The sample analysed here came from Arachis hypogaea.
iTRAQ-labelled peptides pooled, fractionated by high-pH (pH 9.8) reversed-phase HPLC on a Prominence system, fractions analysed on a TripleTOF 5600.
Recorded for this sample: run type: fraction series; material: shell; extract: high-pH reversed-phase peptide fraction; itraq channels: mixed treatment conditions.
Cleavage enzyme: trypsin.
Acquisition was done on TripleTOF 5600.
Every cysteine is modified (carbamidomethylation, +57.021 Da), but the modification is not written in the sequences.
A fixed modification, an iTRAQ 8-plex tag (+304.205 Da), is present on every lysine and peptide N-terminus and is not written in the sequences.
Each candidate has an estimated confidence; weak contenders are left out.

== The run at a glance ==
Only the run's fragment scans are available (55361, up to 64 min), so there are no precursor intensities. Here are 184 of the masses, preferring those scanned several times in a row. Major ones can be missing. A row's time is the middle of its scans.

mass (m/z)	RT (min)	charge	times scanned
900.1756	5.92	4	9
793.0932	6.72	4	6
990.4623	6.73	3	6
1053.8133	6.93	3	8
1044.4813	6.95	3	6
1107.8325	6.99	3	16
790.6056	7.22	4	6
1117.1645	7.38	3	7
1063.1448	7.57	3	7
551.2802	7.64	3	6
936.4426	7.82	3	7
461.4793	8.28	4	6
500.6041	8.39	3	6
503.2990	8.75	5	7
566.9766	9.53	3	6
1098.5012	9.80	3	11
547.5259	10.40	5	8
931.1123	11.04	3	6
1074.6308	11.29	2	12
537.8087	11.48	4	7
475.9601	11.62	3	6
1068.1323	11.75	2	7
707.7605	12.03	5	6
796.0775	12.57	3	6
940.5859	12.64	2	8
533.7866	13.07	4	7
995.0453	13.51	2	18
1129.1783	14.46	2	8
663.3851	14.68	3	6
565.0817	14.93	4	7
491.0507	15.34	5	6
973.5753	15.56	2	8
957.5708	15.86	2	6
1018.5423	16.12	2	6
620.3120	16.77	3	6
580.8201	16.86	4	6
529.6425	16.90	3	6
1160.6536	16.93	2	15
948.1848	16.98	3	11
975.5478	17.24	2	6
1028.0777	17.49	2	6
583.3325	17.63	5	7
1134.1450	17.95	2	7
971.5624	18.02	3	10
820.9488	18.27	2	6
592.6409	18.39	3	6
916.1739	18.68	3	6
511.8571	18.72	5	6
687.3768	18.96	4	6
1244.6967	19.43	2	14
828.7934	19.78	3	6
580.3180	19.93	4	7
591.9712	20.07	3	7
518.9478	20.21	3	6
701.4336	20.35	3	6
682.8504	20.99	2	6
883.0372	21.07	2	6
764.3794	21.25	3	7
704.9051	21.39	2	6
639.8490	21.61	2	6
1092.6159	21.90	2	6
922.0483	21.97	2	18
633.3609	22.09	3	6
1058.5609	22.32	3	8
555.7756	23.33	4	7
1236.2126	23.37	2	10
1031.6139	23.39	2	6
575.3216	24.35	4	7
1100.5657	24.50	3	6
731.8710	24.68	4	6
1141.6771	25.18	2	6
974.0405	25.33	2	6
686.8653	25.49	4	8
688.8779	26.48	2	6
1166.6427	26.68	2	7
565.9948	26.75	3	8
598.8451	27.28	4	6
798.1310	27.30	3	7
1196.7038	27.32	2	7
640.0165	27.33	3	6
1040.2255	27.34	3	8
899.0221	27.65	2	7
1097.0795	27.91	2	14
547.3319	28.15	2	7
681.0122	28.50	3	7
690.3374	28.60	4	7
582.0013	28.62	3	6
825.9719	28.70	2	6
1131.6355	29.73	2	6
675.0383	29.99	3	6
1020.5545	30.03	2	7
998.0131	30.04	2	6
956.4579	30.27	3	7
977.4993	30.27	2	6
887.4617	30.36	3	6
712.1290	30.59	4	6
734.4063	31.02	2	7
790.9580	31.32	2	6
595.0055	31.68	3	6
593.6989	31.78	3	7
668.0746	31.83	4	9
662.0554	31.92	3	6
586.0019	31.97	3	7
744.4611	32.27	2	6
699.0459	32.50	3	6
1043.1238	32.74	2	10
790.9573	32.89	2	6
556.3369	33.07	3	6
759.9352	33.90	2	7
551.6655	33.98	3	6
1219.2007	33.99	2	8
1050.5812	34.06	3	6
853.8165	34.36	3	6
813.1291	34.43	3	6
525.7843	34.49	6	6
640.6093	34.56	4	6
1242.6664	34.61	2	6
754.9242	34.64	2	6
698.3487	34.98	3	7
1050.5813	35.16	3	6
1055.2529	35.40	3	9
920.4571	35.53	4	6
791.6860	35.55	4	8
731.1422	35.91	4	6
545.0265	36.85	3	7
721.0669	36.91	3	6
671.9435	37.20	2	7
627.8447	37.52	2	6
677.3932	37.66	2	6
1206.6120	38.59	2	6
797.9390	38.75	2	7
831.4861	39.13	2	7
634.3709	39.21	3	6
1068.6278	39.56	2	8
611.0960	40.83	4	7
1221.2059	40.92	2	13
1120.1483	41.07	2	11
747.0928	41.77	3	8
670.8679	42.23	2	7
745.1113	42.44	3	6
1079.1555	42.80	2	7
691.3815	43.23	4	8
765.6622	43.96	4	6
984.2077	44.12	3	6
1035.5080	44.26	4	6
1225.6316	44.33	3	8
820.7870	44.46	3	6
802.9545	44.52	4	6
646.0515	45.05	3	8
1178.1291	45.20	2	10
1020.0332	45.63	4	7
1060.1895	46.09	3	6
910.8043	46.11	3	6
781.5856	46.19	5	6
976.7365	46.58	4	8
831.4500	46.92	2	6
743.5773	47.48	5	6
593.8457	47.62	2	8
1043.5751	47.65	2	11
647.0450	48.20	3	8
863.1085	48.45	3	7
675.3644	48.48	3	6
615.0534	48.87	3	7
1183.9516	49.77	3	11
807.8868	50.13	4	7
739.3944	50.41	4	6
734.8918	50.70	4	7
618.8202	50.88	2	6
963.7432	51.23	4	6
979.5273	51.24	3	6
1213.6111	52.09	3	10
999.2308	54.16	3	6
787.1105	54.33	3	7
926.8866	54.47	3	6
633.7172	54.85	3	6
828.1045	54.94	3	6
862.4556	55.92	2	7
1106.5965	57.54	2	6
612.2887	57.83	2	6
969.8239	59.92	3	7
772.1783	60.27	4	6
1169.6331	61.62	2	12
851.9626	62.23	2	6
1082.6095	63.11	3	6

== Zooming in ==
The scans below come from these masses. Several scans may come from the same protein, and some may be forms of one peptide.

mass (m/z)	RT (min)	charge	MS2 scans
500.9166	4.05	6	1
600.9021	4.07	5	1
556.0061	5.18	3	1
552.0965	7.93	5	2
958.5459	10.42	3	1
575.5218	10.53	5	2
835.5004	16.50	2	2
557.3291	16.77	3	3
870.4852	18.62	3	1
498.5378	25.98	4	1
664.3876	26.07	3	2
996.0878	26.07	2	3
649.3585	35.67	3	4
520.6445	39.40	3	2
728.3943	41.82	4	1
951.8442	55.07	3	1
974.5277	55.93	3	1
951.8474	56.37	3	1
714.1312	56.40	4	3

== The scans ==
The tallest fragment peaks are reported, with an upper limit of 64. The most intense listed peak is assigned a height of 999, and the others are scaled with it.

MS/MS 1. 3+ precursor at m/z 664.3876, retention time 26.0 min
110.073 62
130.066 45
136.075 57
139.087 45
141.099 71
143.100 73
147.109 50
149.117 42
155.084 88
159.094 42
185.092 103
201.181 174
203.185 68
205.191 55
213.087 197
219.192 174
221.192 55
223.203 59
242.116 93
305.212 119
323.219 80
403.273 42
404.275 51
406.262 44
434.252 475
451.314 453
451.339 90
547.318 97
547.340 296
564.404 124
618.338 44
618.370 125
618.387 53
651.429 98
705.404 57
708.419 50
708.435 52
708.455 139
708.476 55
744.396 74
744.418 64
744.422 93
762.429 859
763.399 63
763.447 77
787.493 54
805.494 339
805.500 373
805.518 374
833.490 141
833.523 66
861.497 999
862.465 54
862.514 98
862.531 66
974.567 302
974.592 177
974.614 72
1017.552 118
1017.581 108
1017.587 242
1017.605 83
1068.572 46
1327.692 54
Match: EIASGVIPDPGSLK, confident, 99%
Identified fragments: b6 (861.497); b5 (762.429); b1 (434.252); y1 (451.314); y5 (805.500); b2 (547.340); y7 (1017.587); PD internal (213.087); b7 (974.592); y4 (708.455); b3 (618.370); y2 (564.404); whole tag (305.212); PD-CO internal (185.092); y3 (651.429); b5-H2O (744.418); b4 (705.404); y5-H2O (787.493); a1 (406.262)

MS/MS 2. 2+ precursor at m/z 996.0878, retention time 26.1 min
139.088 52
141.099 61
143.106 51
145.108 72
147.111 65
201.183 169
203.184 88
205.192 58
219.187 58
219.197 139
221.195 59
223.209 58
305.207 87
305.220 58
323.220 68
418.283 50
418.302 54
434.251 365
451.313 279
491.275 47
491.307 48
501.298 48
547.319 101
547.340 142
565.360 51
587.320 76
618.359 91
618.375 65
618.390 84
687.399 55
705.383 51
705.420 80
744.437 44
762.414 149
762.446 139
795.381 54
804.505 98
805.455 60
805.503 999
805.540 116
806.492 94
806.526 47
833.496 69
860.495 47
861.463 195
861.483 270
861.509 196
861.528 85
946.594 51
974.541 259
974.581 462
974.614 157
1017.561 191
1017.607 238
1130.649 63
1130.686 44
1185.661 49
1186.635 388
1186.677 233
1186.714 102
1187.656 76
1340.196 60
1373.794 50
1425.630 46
The same neutral mass as scan 1, in a different charge state and at about the same time. Recurring here: scan 1's b2, b3, b4, b6, b7, y1, y5 and y7.
Match: EIASGVIPDPGSLK, confident, 99%
Identified fragments: y5 (805.503); b7 (974.581); b1 (434.251); y1 (451.313); y7 (1017.607); b9 (1186.677); b6 (861.509); b2 (547.340); b4 (705.420); b3 (618.375); y11++ (687.399); y11 (1373.794); y8 (1130.686)

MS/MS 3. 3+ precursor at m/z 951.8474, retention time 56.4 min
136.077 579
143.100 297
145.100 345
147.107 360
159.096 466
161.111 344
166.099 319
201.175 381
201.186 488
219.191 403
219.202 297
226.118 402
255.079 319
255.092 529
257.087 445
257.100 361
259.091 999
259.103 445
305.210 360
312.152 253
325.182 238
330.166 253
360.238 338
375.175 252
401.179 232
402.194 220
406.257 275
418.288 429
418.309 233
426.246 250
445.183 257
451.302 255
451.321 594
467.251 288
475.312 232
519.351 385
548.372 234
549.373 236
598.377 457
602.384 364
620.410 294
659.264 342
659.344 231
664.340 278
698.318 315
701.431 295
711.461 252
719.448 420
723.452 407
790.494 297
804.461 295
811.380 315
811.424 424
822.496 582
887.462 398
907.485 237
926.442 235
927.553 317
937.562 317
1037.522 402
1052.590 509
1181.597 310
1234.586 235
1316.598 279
Match: TITVAFDETTSLEDVDTLFK, confident, 99%
Identified fragments: y1 (451.321); b7 (1052.590); y2 (598.377); b4 (719.448); b2 (519.351); b3-H2O (602.384); whole tag (305.210); b6 (937.562); y5 (927.553); b5 (790.494); b1 (406.257); y3 (711.461)

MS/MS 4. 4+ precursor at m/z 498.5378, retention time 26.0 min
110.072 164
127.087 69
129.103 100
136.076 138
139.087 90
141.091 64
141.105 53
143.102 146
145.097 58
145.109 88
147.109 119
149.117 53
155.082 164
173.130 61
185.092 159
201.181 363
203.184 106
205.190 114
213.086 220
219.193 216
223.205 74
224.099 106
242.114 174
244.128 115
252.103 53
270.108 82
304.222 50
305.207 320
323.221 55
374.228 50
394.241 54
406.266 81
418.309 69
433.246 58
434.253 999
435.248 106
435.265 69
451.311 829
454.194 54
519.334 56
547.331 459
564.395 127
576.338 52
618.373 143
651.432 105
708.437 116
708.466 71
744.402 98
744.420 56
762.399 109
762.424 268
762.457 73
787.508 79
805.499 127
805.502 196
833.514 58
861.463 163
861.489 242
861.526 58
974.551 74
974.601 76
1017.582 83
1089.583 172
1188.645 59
Same neutral mass as scan 1, in a different charge state and at about the same time. The peaks in common include scan 1's b5, b6, y1, y2, y3, y4, y5 and y7.
Match: EIASGVIPDPGSLK, confident, 99%
Identified fragments: b1 (434.253); y1 (451.311); b2 (547.331); b5 (762.424); b6 (861.489); PD internal (213.086); y5 (805.502); PGS internal (242.114); PD-CO internal (185.092); b3 (618.373); y2 (564.395); SGV internal (244.128); PGS-H2O internal (224.099); y3 (651.432); y7 (1017.582); DPG internal (270.108); a1 (406.266); y5-H2O (787.508); y4 (708.466); b5-H2O (744.420); a2 (519.334)

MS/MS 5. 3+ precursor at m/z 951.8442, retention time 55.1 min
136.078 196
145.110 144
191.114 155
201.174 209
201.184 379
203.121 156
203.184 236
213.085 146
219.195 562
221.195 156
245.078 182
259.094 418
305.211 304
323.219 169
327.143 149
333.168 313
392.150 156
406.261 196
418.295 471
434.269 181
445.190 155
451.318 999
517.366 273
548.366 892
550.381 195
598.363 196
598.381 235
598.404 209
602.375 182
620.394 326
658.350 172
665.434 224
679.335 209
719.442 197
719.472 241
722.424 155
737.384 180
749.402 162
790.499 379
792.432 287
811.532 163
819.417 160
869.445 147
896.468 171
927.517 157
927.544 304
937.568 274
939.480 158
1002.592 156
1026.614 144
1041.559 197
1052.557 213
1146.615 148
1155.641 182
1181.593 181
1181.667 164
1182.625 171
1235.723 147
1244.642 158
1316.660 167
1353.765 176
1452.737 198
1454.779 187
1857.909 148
Same precursor as scan 3. The peaks in common include that scan's b1, b5, b6, y1, y2 and y5.
Match: TITVAFDETTSLEDVDTLFK, fairly confident, 90%
Identified fragments: y1 (451.318); b5 (790.499); b3 (620.394); whole tag (305.211); y5 (927.544); b6 (937.568); y2 (598.381); b1 (406.261); b3-H2O (602.375); SLED internal (445.190); y6 (1026.614)

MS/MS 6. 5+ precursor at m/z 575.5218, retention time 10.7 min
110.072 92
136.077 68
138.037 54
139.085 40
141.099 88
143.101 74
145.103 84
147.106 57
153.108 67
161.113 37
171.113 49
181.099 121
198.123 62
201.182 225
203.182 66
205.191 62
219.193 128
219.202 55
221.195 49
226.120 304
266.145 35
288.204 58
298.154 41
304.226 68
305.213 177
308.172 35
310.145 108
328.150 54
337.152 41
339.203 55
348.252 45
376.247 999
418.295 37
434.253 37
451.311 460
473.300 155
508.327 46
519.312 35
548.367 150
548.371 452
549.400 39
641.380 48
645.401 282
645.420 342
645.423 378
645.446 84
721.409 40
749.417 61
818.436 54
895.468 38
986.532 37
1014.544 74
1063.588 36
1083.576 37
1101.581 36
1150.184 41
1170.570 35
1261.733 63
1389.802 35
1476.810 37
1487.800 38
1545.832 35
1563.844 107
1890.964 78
Match: APPAPARPAGAQSSPTEPQLPPK, confident, 99%
Identified fragments: b1 (376.247); y1 (451.311); y2 (548.371); y3 (645.423); whole tag (305.213); b2 (473.300); b14 (1563.844); b17 (1890.964); b11 (1261.733); PQL internal (339.203); PTE internal (328.150); b4 (641.380); a1 (348.252); b13 (1476.810); b12 (1389.802); b14-H2O (1545.832)

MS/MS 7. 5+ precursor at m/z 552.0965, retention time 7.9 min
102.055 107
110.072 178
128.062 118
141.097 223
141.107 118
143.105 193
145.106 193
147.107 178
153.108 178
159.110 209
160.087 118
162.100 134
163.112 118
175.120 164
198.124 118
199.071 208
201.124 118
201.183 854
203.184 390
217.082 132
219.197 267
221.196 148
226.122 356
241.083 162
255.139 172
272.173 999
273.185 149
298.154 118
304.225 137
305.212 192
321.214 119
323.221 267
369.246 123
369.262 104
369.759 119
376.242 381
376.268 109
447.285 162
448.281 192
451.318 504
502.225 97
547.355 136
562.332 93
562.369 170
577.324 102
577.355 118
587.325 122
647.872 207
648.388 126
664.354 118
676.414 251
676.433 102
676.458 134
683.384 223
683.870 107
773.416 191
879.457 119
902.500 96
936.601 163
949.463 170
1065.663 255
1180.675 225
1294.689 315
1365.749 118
Match: KAQEDNAVGSVEEDPQK, confident, 99%
Identified fragments: y1 (451.318); b4 (1065.663); b5 (1180.675); b7++ (683.384); b6++ (647.872); whole tag (305.212); b3 (936.601); b7 (1365.749); E immonium (102.055); b1++ (369.262); y3 (676.433); y5-H2O (902.500)

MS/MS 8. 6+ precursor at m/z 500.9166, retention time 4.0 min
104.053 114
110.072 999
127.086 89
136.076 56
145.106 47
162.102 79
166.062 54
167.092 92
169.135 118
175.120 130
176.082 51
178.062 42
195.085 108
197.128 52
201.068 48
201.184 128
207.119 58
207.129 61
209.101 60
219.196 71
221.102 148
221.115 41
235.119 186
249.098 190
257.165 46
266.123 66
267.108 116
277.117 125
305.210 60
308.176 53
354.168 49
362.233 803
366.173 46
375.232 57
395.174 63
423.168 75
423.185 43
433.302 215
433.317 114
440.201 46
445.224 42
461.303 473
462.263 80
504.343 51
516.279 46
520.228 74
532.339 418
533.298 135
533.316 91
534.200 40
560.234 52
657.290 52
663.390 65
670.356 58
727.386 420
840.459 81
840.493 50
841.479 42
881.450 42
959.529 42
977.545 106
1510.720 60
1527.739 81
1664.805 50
Match: GVAMNPVEHPHGGGNHQHIGHASTVR, confident, 99%
Identified fragments: H immonium (110.072); b1 (362.233); b2 (461.303); y7 (727.386); b3 (532.339); a2 (433.302); EH-H2O internal (249.098); HP internal (235.119); y5 (533.298); y1 (175.120); PV-CO internal (169.135); EH internal (267.108); M immonium (104.053); HG internal (195.085); y9 (977.545); HG-CO internal (167.092); y8 (840.459); y15 (1527.739); y4 (462.263); PHGGGN internal (520.228); HQ internal (266.123); b4 (663.390); y15-NH3 (1510.720); whole tag (305.210); HA internal (209.101); y6 (670.356); y3 (375.232); PV internal (197.128); a3 (504.343); y16 (1664.805); y2-NH3 (257.165); y5-NH3 (516.279); y17++ (881.450); y9-H2O (959.529)

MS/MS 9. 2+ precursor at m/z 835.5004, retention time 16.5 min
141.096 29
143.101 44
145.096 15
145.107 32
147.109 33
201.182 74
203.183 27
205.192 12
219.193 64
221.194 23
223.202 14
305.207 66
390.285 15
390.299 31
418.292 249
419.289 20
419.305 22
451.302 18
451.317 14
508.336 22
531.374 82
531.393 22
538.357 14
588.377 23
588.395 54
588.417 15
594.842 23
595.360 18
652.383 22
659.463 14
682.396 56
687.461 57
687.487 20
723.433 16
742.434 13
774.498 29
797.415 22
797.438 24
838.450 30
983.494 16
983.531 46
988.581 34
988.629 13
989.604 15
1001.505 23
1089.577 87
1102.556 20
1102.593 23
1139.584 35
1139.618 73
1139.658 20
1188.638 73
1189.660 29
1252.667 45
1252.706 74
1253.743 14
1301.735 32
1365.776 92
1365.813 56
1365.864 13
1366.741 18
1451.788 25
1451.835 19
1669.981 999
Match: IIGVSVDSSGK, confident, 99%
Identified fragments: p (1669.981); b1 (418.292); b2 (531.374); y10 (1252.706); y9 (1139.618); b4 (687.461); y4 (682.396); b3 (588.395); y7 (983.531); b7 (988.581); a1 (390.299); b5 (774.498); y5 (797.438); y2 (508.336); y3 (595.360); y1 (451.317)
Likely interfering peptide: RDGQTLNVLVTYDANSK (3+, m/z 834.80): y3 (652.383); y5 (838.450); y6 (1001.505); y7 (1102.556); b9 (1301.735)

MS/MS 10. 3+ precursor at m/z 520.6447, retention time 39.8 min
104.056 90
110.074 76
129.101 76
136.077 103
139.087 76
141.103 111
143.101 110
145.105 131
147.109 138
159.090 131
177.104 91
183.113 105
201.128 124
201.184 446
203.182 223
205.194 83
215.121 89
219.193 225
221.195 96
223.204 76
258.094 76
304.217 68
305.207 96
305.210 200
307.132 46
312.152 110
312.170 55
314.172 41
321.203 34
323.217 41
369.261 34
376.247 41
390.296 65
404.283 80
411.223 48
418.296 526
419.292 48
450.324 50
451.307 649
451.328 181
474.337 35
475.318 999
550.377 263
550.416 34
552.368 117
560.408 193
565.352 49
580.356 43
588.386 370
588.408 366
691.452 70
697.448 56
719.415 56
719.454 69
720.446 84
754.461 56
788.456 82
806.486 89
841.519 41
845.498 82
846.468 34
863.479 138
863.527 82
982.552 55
Match: LGLMSGFVK, confident, 99%
Identified fragments: b2 (475.318); b1 (418.296); b3 (588.408); y2 (550.377); whole tag (305.210); a3 (560.408); b6 (863.479); b5 (806.486); b6-H2O (845.498); b5-H2O (788.456); a4 (691.452); b4 (719.454); a1 (390.296); y3 (697.448); y5 (841.519)

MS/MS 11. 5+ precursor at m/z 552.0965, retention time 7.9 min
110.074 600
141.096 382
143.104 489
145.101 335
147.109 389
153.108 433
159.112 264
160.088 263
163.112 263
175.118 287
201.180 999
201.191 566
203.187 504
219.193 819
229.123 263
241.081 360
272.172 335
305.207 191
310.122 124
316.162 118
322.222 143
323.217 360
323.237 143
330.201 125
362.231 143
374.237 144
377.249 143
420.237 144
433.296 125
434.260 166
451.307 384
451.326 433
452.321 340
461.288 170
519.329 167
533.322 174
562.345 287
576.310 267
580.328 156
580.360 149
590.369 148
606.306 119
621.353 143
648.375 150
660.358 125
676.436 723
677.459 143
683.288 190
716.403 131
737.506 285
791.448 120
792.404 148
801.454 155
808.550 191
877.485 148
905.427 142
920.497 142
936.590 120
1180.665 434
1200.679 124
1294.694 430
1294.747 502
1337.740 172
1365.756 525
Same precursor as scan 7 and at about the same time. Shared peaks include scan 7's b5, b7, y1 and y3.
Match: KAQEDNAVGSVEEDPQK, confident, 99%
Identified fragments: y3 (676.436); b7 (1365.756); b5 (1180.665); y1 (451.326); y2-NH3 (562.345); b1 (737.506); b2 (808.550); b4++ (533.322); y5 (920.497); y3-NH3++ (330.201); y4 (791.448)

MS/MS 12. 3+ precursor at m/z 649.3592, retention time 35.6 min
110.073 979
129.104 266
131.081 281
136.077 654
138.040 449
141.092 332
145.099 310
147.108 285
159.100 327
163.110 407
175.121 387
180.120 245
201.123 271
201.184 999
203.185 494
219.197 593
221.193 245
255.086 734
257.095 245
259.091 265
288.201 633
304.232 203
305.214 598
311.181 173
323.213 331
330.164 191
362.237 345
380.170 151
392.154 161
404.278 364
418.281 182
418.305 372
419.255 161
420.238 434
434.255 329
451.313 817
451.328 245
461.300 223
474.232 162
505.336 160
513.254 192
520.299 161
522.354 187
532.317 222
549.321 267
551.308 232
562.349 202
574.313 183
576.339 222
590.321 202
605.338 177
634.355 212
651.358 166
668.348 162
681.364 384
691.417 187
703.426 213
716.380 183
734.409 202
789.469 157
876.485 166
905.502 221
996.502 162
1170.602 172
Match: GVN(deam)GTVAHEFIIDLR, confident, 99%
Identified fragments: H immonium (110.073); y2 (288.201); whole tag (305.214); y1 (175.121); b1 (362.237); b2 (461.300); b3 (576.339); y7 (905.502); b5 (734.409); b5-H2O (716.380); b9 (1170.602)

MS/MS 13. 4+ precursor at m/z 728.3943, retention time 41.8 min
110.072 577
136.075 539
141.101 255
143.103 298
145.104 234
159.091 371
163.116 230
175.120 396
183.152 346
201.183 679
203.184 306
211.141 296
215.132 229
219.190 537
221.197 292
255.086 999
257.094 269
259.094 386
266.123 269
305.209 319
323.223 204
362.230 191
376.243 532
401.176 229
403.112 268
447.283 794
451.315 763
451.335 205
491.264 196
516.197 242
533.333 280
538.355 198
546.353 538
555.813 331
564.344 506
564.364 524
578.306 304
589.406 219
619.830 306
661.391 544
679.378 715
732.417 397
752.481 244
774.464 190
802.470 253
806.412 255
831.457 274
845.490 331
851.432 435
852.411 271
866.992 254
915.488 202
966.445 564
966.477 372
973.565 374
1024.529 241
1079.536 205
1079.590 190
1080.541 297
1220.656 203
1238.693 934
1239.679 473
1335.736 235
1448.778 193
Match: AAVN(deam)ALQHQPIVNAVIDGDDIIYR, confident, 99%
Identified fragments: b9 (1238.693); b2 (447.283); y5 (679.378); H immonium (110.072); y8 (966.445); b4 (661.391); Y immonium (136.075); b3 (546.353); b1 (376.243); y4 (564.344); y7 (851.432); b5 (732.417); y1 (175.120); b7 (973.565); b8++ (555.813); b6 (845.490); whole tag (305.209); b13++ (831.457); QH internal (266.123); DGDD internal (403.112); b14++ (866.992); y18-H2O++ (1024.529); b10 (1335.736); y9 (1079.536); b9-H2O (1220.656)

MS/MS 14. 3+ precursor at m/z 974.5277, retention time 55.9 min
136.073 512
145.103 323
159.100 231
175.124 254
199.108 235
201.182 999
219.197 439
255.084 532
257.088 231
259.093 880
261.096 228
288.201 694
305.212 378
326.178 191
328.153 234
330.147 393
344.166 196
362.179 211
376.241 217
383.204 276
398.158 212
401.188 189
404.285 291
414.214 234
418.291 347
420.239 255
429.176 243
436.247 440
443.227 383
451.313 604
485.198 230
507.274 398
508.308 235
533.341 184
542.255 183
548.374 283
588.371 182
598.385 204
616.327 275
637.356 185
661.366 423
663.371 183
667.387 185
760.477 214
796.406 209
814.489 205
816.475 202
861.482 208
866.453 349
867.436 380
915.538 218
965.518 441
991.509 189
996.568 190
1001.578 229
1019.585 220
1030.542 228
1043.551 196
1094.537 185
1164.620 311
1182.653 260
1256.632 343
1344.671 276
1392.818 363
Match: no confident match

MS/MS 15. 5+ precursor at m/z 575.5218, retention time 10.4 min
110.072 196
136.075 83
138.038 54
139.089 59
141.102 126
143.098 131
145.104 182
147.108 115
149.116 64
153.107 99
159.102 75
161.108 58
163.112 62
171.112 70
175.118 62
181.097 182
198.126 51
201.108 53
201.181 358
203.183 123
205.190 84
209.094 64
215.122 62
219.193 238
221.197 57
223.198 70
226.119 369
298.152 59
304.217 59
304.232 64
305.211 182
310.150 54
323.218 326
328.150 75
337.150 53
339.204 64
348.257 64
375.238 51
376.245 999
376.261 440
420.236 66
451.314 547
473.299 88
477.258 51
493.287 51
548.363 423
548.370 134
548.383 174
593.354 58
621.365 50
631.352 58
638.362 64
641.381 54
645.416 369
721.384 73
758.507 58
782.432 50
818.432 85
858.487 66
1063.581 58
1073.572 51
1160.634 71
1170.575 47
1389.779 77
Same precursor as scan 6 and at about the same time. Shared peaks include scan 6's b1, b2, b4, b12, y1, y2 and y3.
Match: APPAPARPAGAQSSPTEPQLPPK, fairly confident, 90%
Identified fragments: b1 (376.245); y1 (451.314); y3 (645.416); y3++ (323.218); whole tag (305.211); y2 (548.370); b2 (473.299); b12 (1389.779); PTE internal (328.150); a1 (348.257); b11++ (631.352); y4 (758.507); b4 (641.381); PAPAR internal (493.287); b14++ (782.432)

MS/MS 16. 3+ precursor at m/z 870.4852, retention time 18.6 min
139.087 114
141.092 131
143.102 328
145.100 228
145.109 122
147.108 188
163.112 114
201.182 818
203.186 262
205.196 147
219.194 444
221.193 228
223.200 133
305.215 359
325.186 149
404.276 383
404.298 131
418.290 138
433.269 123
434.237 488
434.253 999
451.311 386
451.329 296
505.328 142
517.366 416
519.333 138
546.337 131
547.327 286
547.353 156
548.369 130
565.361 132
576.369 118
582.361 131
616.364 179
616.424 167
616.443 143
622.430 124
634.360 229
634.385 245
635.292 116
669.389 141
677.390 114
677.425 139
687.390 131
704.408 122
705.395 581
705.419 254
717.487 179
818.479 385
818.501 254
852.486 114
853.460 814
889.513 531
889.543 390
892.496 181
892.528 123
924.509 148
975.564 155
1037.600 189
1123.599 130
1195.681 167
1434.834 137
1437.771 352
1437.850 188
Match: LSASTQTPLNVENVQSANK, doubtful, 35% or ELASIALSM(ox)HTKAALWSR, doubtful, 10% or none of these, tentative, 55%
Identified fragments under the best match: y1 (451.311); y4-H2O (705.419); b6 (892.496); b2 (505.328); b1 (418.290); y2 (565.361); a3 (548.369); b3 (576.369)

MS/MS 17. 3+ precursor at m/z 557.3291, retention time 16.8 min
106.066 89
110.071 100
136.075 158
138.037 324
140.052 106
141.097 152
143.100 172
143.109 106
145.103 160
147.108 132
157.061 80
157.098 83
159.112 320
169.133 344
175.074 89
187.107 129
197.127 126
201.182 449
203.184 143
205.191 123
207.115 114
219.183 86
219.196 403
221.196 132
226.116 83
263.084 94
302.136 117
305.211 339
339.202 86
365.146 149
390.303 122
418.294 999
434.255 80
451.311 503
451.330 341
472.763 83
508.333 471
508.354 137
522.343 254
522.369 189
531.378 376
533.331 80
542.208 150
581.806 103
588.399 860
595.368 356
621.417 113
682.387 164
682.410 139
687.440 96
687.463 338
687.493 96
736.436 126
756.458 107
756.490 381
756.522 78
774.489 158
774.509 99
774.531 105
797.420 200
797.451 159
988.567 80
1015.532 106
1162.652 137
Same neutral mass as scan 9, at another charge and at about the same time. The peaks in common include scan 9's b3, b4, b5, y1, y2, y3, y4 and y5.
Match: IIGVSVDSSGK, confident, 99%
Identified fragments: b1 (418.294); b3 (588.399); y1 (451.311); y2 (508.333); b5-H2O (756.490); b2 (531.378); y3 (595.368); whole tag (305.211); b4 (687.463); y5 (797.420); y4 (682.410); b9 (1162.652); a1 (390.303); b5 (774.509)

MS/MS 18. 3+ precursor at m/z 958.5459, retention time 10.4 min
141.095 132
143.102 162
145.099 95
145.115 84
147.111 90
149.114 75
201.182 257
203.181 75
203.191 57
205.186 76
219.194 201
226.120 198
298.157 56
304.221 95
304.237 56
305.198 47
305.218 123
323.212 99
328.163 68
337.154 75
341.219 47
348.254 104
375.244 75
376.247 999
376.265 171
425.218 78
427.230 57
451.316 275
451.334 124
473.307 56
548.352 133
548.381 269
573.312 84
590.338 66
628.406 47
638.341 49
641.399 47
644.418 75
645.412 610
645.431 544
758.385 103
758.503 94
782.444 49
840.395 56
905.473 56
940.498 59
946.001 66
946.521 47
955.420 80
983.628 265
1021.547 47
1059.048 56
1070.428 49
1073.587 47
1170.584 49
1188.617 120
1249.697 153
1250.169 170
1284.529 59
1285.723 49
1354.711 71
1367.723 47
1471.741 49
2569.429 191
The same neutral mass as scan 6, at another charge and at about the same time. Shared peaks include scan 6's b1, b2, y1, y2 and y3.
Match: APPAPARPAGAQSSPTEPQLPPK, fairly confident, 90%
Identified fragments: b1 (376.247); y3 (645.431); y1 (451.316); y2 (548.381); y6 (983.628); PAG internal (226.120); y22++ (1249.697); whole tag (305.218); a1 (348.254); y3++ (323.212); y4 (758.503); PAGAQ internal (425.218); AGAQ internal (328.163); b17++ (946.001); b2 (473.307); b14++ (782.444); y3-NH3 (628.406); b4 (641.399); y16-NH3++ (946.521)

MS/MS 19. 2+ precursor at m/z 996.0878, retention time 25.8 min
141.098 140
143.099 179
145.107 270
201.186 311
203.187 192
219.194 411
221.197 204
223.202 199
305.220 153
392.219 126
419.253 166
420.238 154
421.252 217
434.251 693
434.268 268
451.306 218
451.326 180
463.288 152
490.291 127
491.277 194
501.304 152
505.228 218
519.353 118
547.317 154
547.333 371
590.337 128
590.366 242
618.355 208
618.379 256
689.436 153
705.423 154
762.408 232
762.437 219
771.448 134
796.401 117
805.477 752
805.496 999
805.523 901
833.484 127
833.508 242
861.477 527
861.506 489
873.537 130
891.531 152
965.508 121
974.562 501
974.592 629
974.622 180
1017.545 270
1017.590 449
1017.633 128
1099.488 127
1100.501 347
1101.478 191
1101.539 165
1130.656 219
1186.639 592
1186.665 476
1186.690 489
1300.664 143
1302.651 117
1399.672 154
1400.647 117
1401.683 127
Same precursor as scan 2 and at about the same time. Recurring here: scan 2's b1, b2, b3, b6, b7, b9, y5 and y7.
Match: EIASGVIPDPGSLK, confident, 99%
Identified fragments: y5 (805.496); b1 (434.251); b7 (974.592); b6 (861.506); b9 (1186.665); y7 (1017.590); b2 (547.333); b3 (618.379); a6 (833.508); y8 (1130.656); b5 (762.437); y1 (451.326); a2 (519.353)

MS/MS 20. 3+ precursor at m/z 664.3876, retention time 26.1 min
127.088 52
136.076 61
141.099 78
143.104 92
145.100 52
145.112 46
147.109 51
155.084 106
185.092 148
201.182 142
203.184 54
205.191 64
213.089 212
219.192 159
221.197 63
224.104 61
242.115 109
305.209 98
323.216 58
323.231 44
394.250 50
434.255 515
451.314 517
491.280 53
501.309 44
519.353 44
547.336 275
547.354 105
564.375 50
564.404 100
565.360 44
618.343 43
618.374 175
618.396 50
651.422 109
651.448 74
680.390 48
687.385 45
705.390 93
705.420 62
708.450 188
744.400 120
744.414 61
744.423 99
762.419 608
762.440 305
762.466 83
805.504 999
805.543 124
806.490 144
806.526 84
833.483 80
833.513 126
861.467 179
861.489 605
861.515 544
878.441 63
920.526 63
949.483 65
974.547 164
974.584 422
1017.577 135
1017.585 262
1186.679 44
The same precursor as scan 1 and at about the same time. Shared peaks include scan 1's b6, b7, y1, y2, y3, y4, y5 and y7.
Match: EIASGVIPDPGSLK, confident, 99%
Identified fragments: y5 (805.504); b6 (861.489); y1 (451.314); b1 (434.255); b7 (974.584); b5 (762.440); b2 (547.336); y7 (1017.585); y4 (708.450); b3 (618.374); y3 (651.422); PGS internal (242.115); y2 (564.404); b5-H2O (744.423); whole tag (305.209); y6 (920.526); b4 (705.420); PGS-H2O internal (224.104); y5-H2O++ (394.250); b4-H2O (687.385); b9 (1186.679); a2 (519.353)

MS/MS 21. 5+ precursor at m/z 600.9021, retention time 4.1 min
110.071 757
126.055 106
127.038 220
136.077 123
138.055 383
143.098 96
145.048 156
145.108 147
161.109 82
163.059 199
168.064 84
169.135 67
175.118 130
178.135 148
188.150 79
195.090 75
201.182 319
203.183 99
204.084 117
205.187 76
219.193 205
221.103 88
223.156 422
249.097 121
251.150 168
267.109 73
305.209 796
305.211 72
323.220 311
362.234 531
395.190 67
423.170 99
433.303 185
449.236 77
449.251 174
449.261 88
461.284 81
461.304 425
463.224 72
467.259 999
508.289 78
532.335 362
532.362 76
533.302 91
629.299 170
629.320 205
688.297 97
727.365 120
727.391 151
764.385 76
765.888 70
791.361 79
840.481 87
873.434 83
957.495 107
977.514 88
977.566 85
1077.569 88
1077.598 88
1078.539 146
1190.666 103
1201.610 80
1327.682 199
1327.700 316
Same neutral mass as scan 8, in a different charge state and at about the same time. Shared peaks include scan 8's b1, b2, b3, y1, y5 and y7.
Match: GVAMNPVEHPHGGGNHQHIGHASTVR, fairly confident, 90%
Identified fragments: H immonium (110.071); b1 (362.234); b2 (461.304); b3 (532.335); a2 (433.303); y7 (727.391); y1 (175.118); y14-NH3++ (727.365); y5 (533.302); y9 (977.514); y8 (840.481); y15++ (764.385); whole tag (305.211); b12++ (765.888)

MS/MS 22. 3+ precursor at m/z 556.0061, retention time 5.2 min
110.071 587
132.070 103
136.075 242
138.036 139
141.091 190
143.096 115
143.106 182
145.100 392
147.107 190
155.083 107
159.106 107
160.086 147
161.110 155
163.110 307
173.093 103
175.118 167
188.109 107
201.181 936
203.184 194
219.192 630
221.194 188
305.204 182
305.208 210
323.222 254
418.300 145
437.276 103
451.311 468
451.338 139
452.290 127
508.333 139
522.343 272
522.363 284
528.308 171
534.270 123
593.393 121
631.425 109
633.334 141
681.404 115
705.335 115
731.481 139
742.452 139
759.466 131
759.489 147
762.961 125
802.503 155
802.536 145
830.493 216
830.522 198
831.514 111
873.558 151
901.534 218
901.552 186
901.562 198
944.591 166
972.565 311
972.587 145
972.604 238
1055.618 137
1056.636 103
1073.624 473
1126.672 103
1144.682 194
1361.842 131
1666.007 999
Match: LRGQAAATAAK, confident, 99%
Identified fragments: b8 (1073.624); y1 (451.311); y2 (522.363); b5 (830.522); b9 (1144.682); b6 (901.552); b8-H2O++ (528.308); a6 (873.558); b4 (759.489); b1 (418.300); b7 (972.587); b4-NH3 (742.452); b8-H2O (1055.618); y3 (593.393); b3 (631.425); b8-NH3 (1056.636); b9-H2O (1126.672)

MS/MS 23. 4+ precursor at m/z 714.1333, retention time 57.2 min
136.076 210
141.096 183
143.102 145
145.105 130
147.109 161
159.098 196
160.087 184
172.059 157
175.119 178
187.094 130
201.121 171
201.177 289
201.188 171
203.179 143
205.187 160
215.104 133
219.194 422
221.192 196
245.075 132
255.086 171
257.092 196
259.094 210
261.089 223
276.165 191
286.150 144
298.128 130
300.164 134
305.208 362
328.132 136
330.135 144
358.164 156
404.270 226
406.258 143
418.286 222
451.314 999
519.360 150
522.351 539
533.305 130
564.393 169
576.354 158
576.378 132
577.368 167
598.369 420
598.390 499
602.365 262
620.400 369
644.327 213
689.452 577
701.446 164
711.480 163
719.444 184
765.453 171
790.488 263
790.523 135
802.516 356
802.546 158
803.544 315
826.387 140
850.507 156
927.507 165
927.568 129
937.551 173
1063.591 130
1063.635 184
Same neutral mass as scan 5, in a different charge state, but 2 min later. Recurring here: scan 5's b1, b3, b5, b6, y1 and y2.
Match: TITVAFDETTSLEDVDTLFK, fairly confident, 90%
Identified fragments: y1 (451.314); y2 (598.390); b3 (620.400); b5 (790.488); b4 (719.444); b6 (937.551); b4-H2O (701.446); y3 (711.480); b1 (406.258)

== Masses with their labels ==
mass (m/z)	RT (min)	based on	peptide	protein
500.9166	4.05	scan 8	GVAMNPVEHPHGGGNHQHIGHASTVR	Uncharacterized protein (A0A444Z989)
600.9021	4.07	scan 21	GVAMNPVEHPHGGGNHQHIGHASTVR	Uncharacterized protein (A0A444Z989)
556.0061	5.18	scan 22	LRGQAAATAAK	Uncharacterized protein (A0A444Z989)
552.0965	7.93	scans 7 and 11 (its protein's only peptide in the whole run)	KAQEDNAVGSVEEDPQK	a variant or close relative of Glabrous enhancer-binding protein-like DBD domain-containing protein (A0A6B9VAF6) (rests on one peptide)
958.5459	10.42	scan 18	APPAPARPAGAQSSPTEPQLPPK	dihydrolipoyllysine-residue succinyltransferase (A0A445C3D4)
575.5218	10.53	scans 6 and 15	APPAPARPAGAQSSPTEPQLPPK	dihydrolipoyllysine-residue succinyltransferase (A0A445C3D4)
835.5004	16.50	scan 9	IIGVSVDSSGK	Glycine cleavage system P protein (A0A444YVR3)
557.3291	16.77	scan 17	IIGVSVDSSGK	Glycine cleavage system P protein (A0A444YVR3)
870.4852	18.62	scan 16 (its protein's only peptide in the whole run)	LSASTQTPLNVENVQSANK (only a guess)	RING-type E3 ubiquitin transferase (A0A445CMU9), if the peptide is right (rests on one peptide)
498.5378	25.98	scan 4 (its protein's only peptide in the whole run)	EIASGVIPDPGSLK	Water stress and hypersensitive response domain-containing protein (A0A445DCU0) (rests on one peptide)
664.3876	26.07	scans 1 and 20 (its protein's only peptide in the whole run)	EIASGVIPDPGSLK	Water stress and hypersensitive response domain-containing protein (A0A445DCU0) (rests on one peptide)
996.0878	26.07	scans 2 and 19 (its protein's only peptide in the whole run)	EIASGVIPDPGSLK	Water stress and hypersensitive response domain-containing protein (A0A445DCU0) (rests on one peptide)
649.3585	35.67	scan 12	GVN(deam)GTVAHEFIIDLR	Glycine cleavage system P protein (A0A444YVR3)
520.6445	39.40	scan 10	LGLMSGFVK	dihydrolipoyllysine-residue succinyltransferase (A0A445C3D4)
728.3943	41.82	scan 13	AAVN(deam)ALQHQPIVNAVIDGDDIIYR	dihydrolipoyllysine-residue succinyltransferase (A0A445C3D4)
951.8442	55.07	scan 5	TITVAFDETTSLEDVDTLFK	Glycine cleavage system P protein (A0A444YVR3)
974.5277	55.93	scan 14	unknown	-
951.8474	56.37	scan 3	TITVAFDETTSLEDVDTLFK	Glycine cleavage system P protein (A0A444YVR3)
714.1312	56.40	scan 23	TITVAFDETTSLEDVDTLFK	Glycine cleavage system P protein (A0A444YVR3)

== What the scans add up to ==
- Scans 3, 5, 9, 12, 17 and 23: 3 peptides of Glycine cleavage system P protein (Ahy_B06g085827, A0A444YVR3). These scans cover residues 371-381, 489-508 and 879-893 of its 1041 residues.
- Scans 6, 10, 13, 15 and 18: 3 peptides of dihydrolipoyllysine-residue succinyltransferase (Ahy_A07g031272, A0A445C3D4). These scans cover residues 217-239 and 298-330 of its 471 residues.
- Scans 8, 21 and 22: 2 peptides of Uncharacterized protein (Ahy_B05g079222, A0A444Z989). These scans cover residues 201-226 and 246-256 of its 261 residues.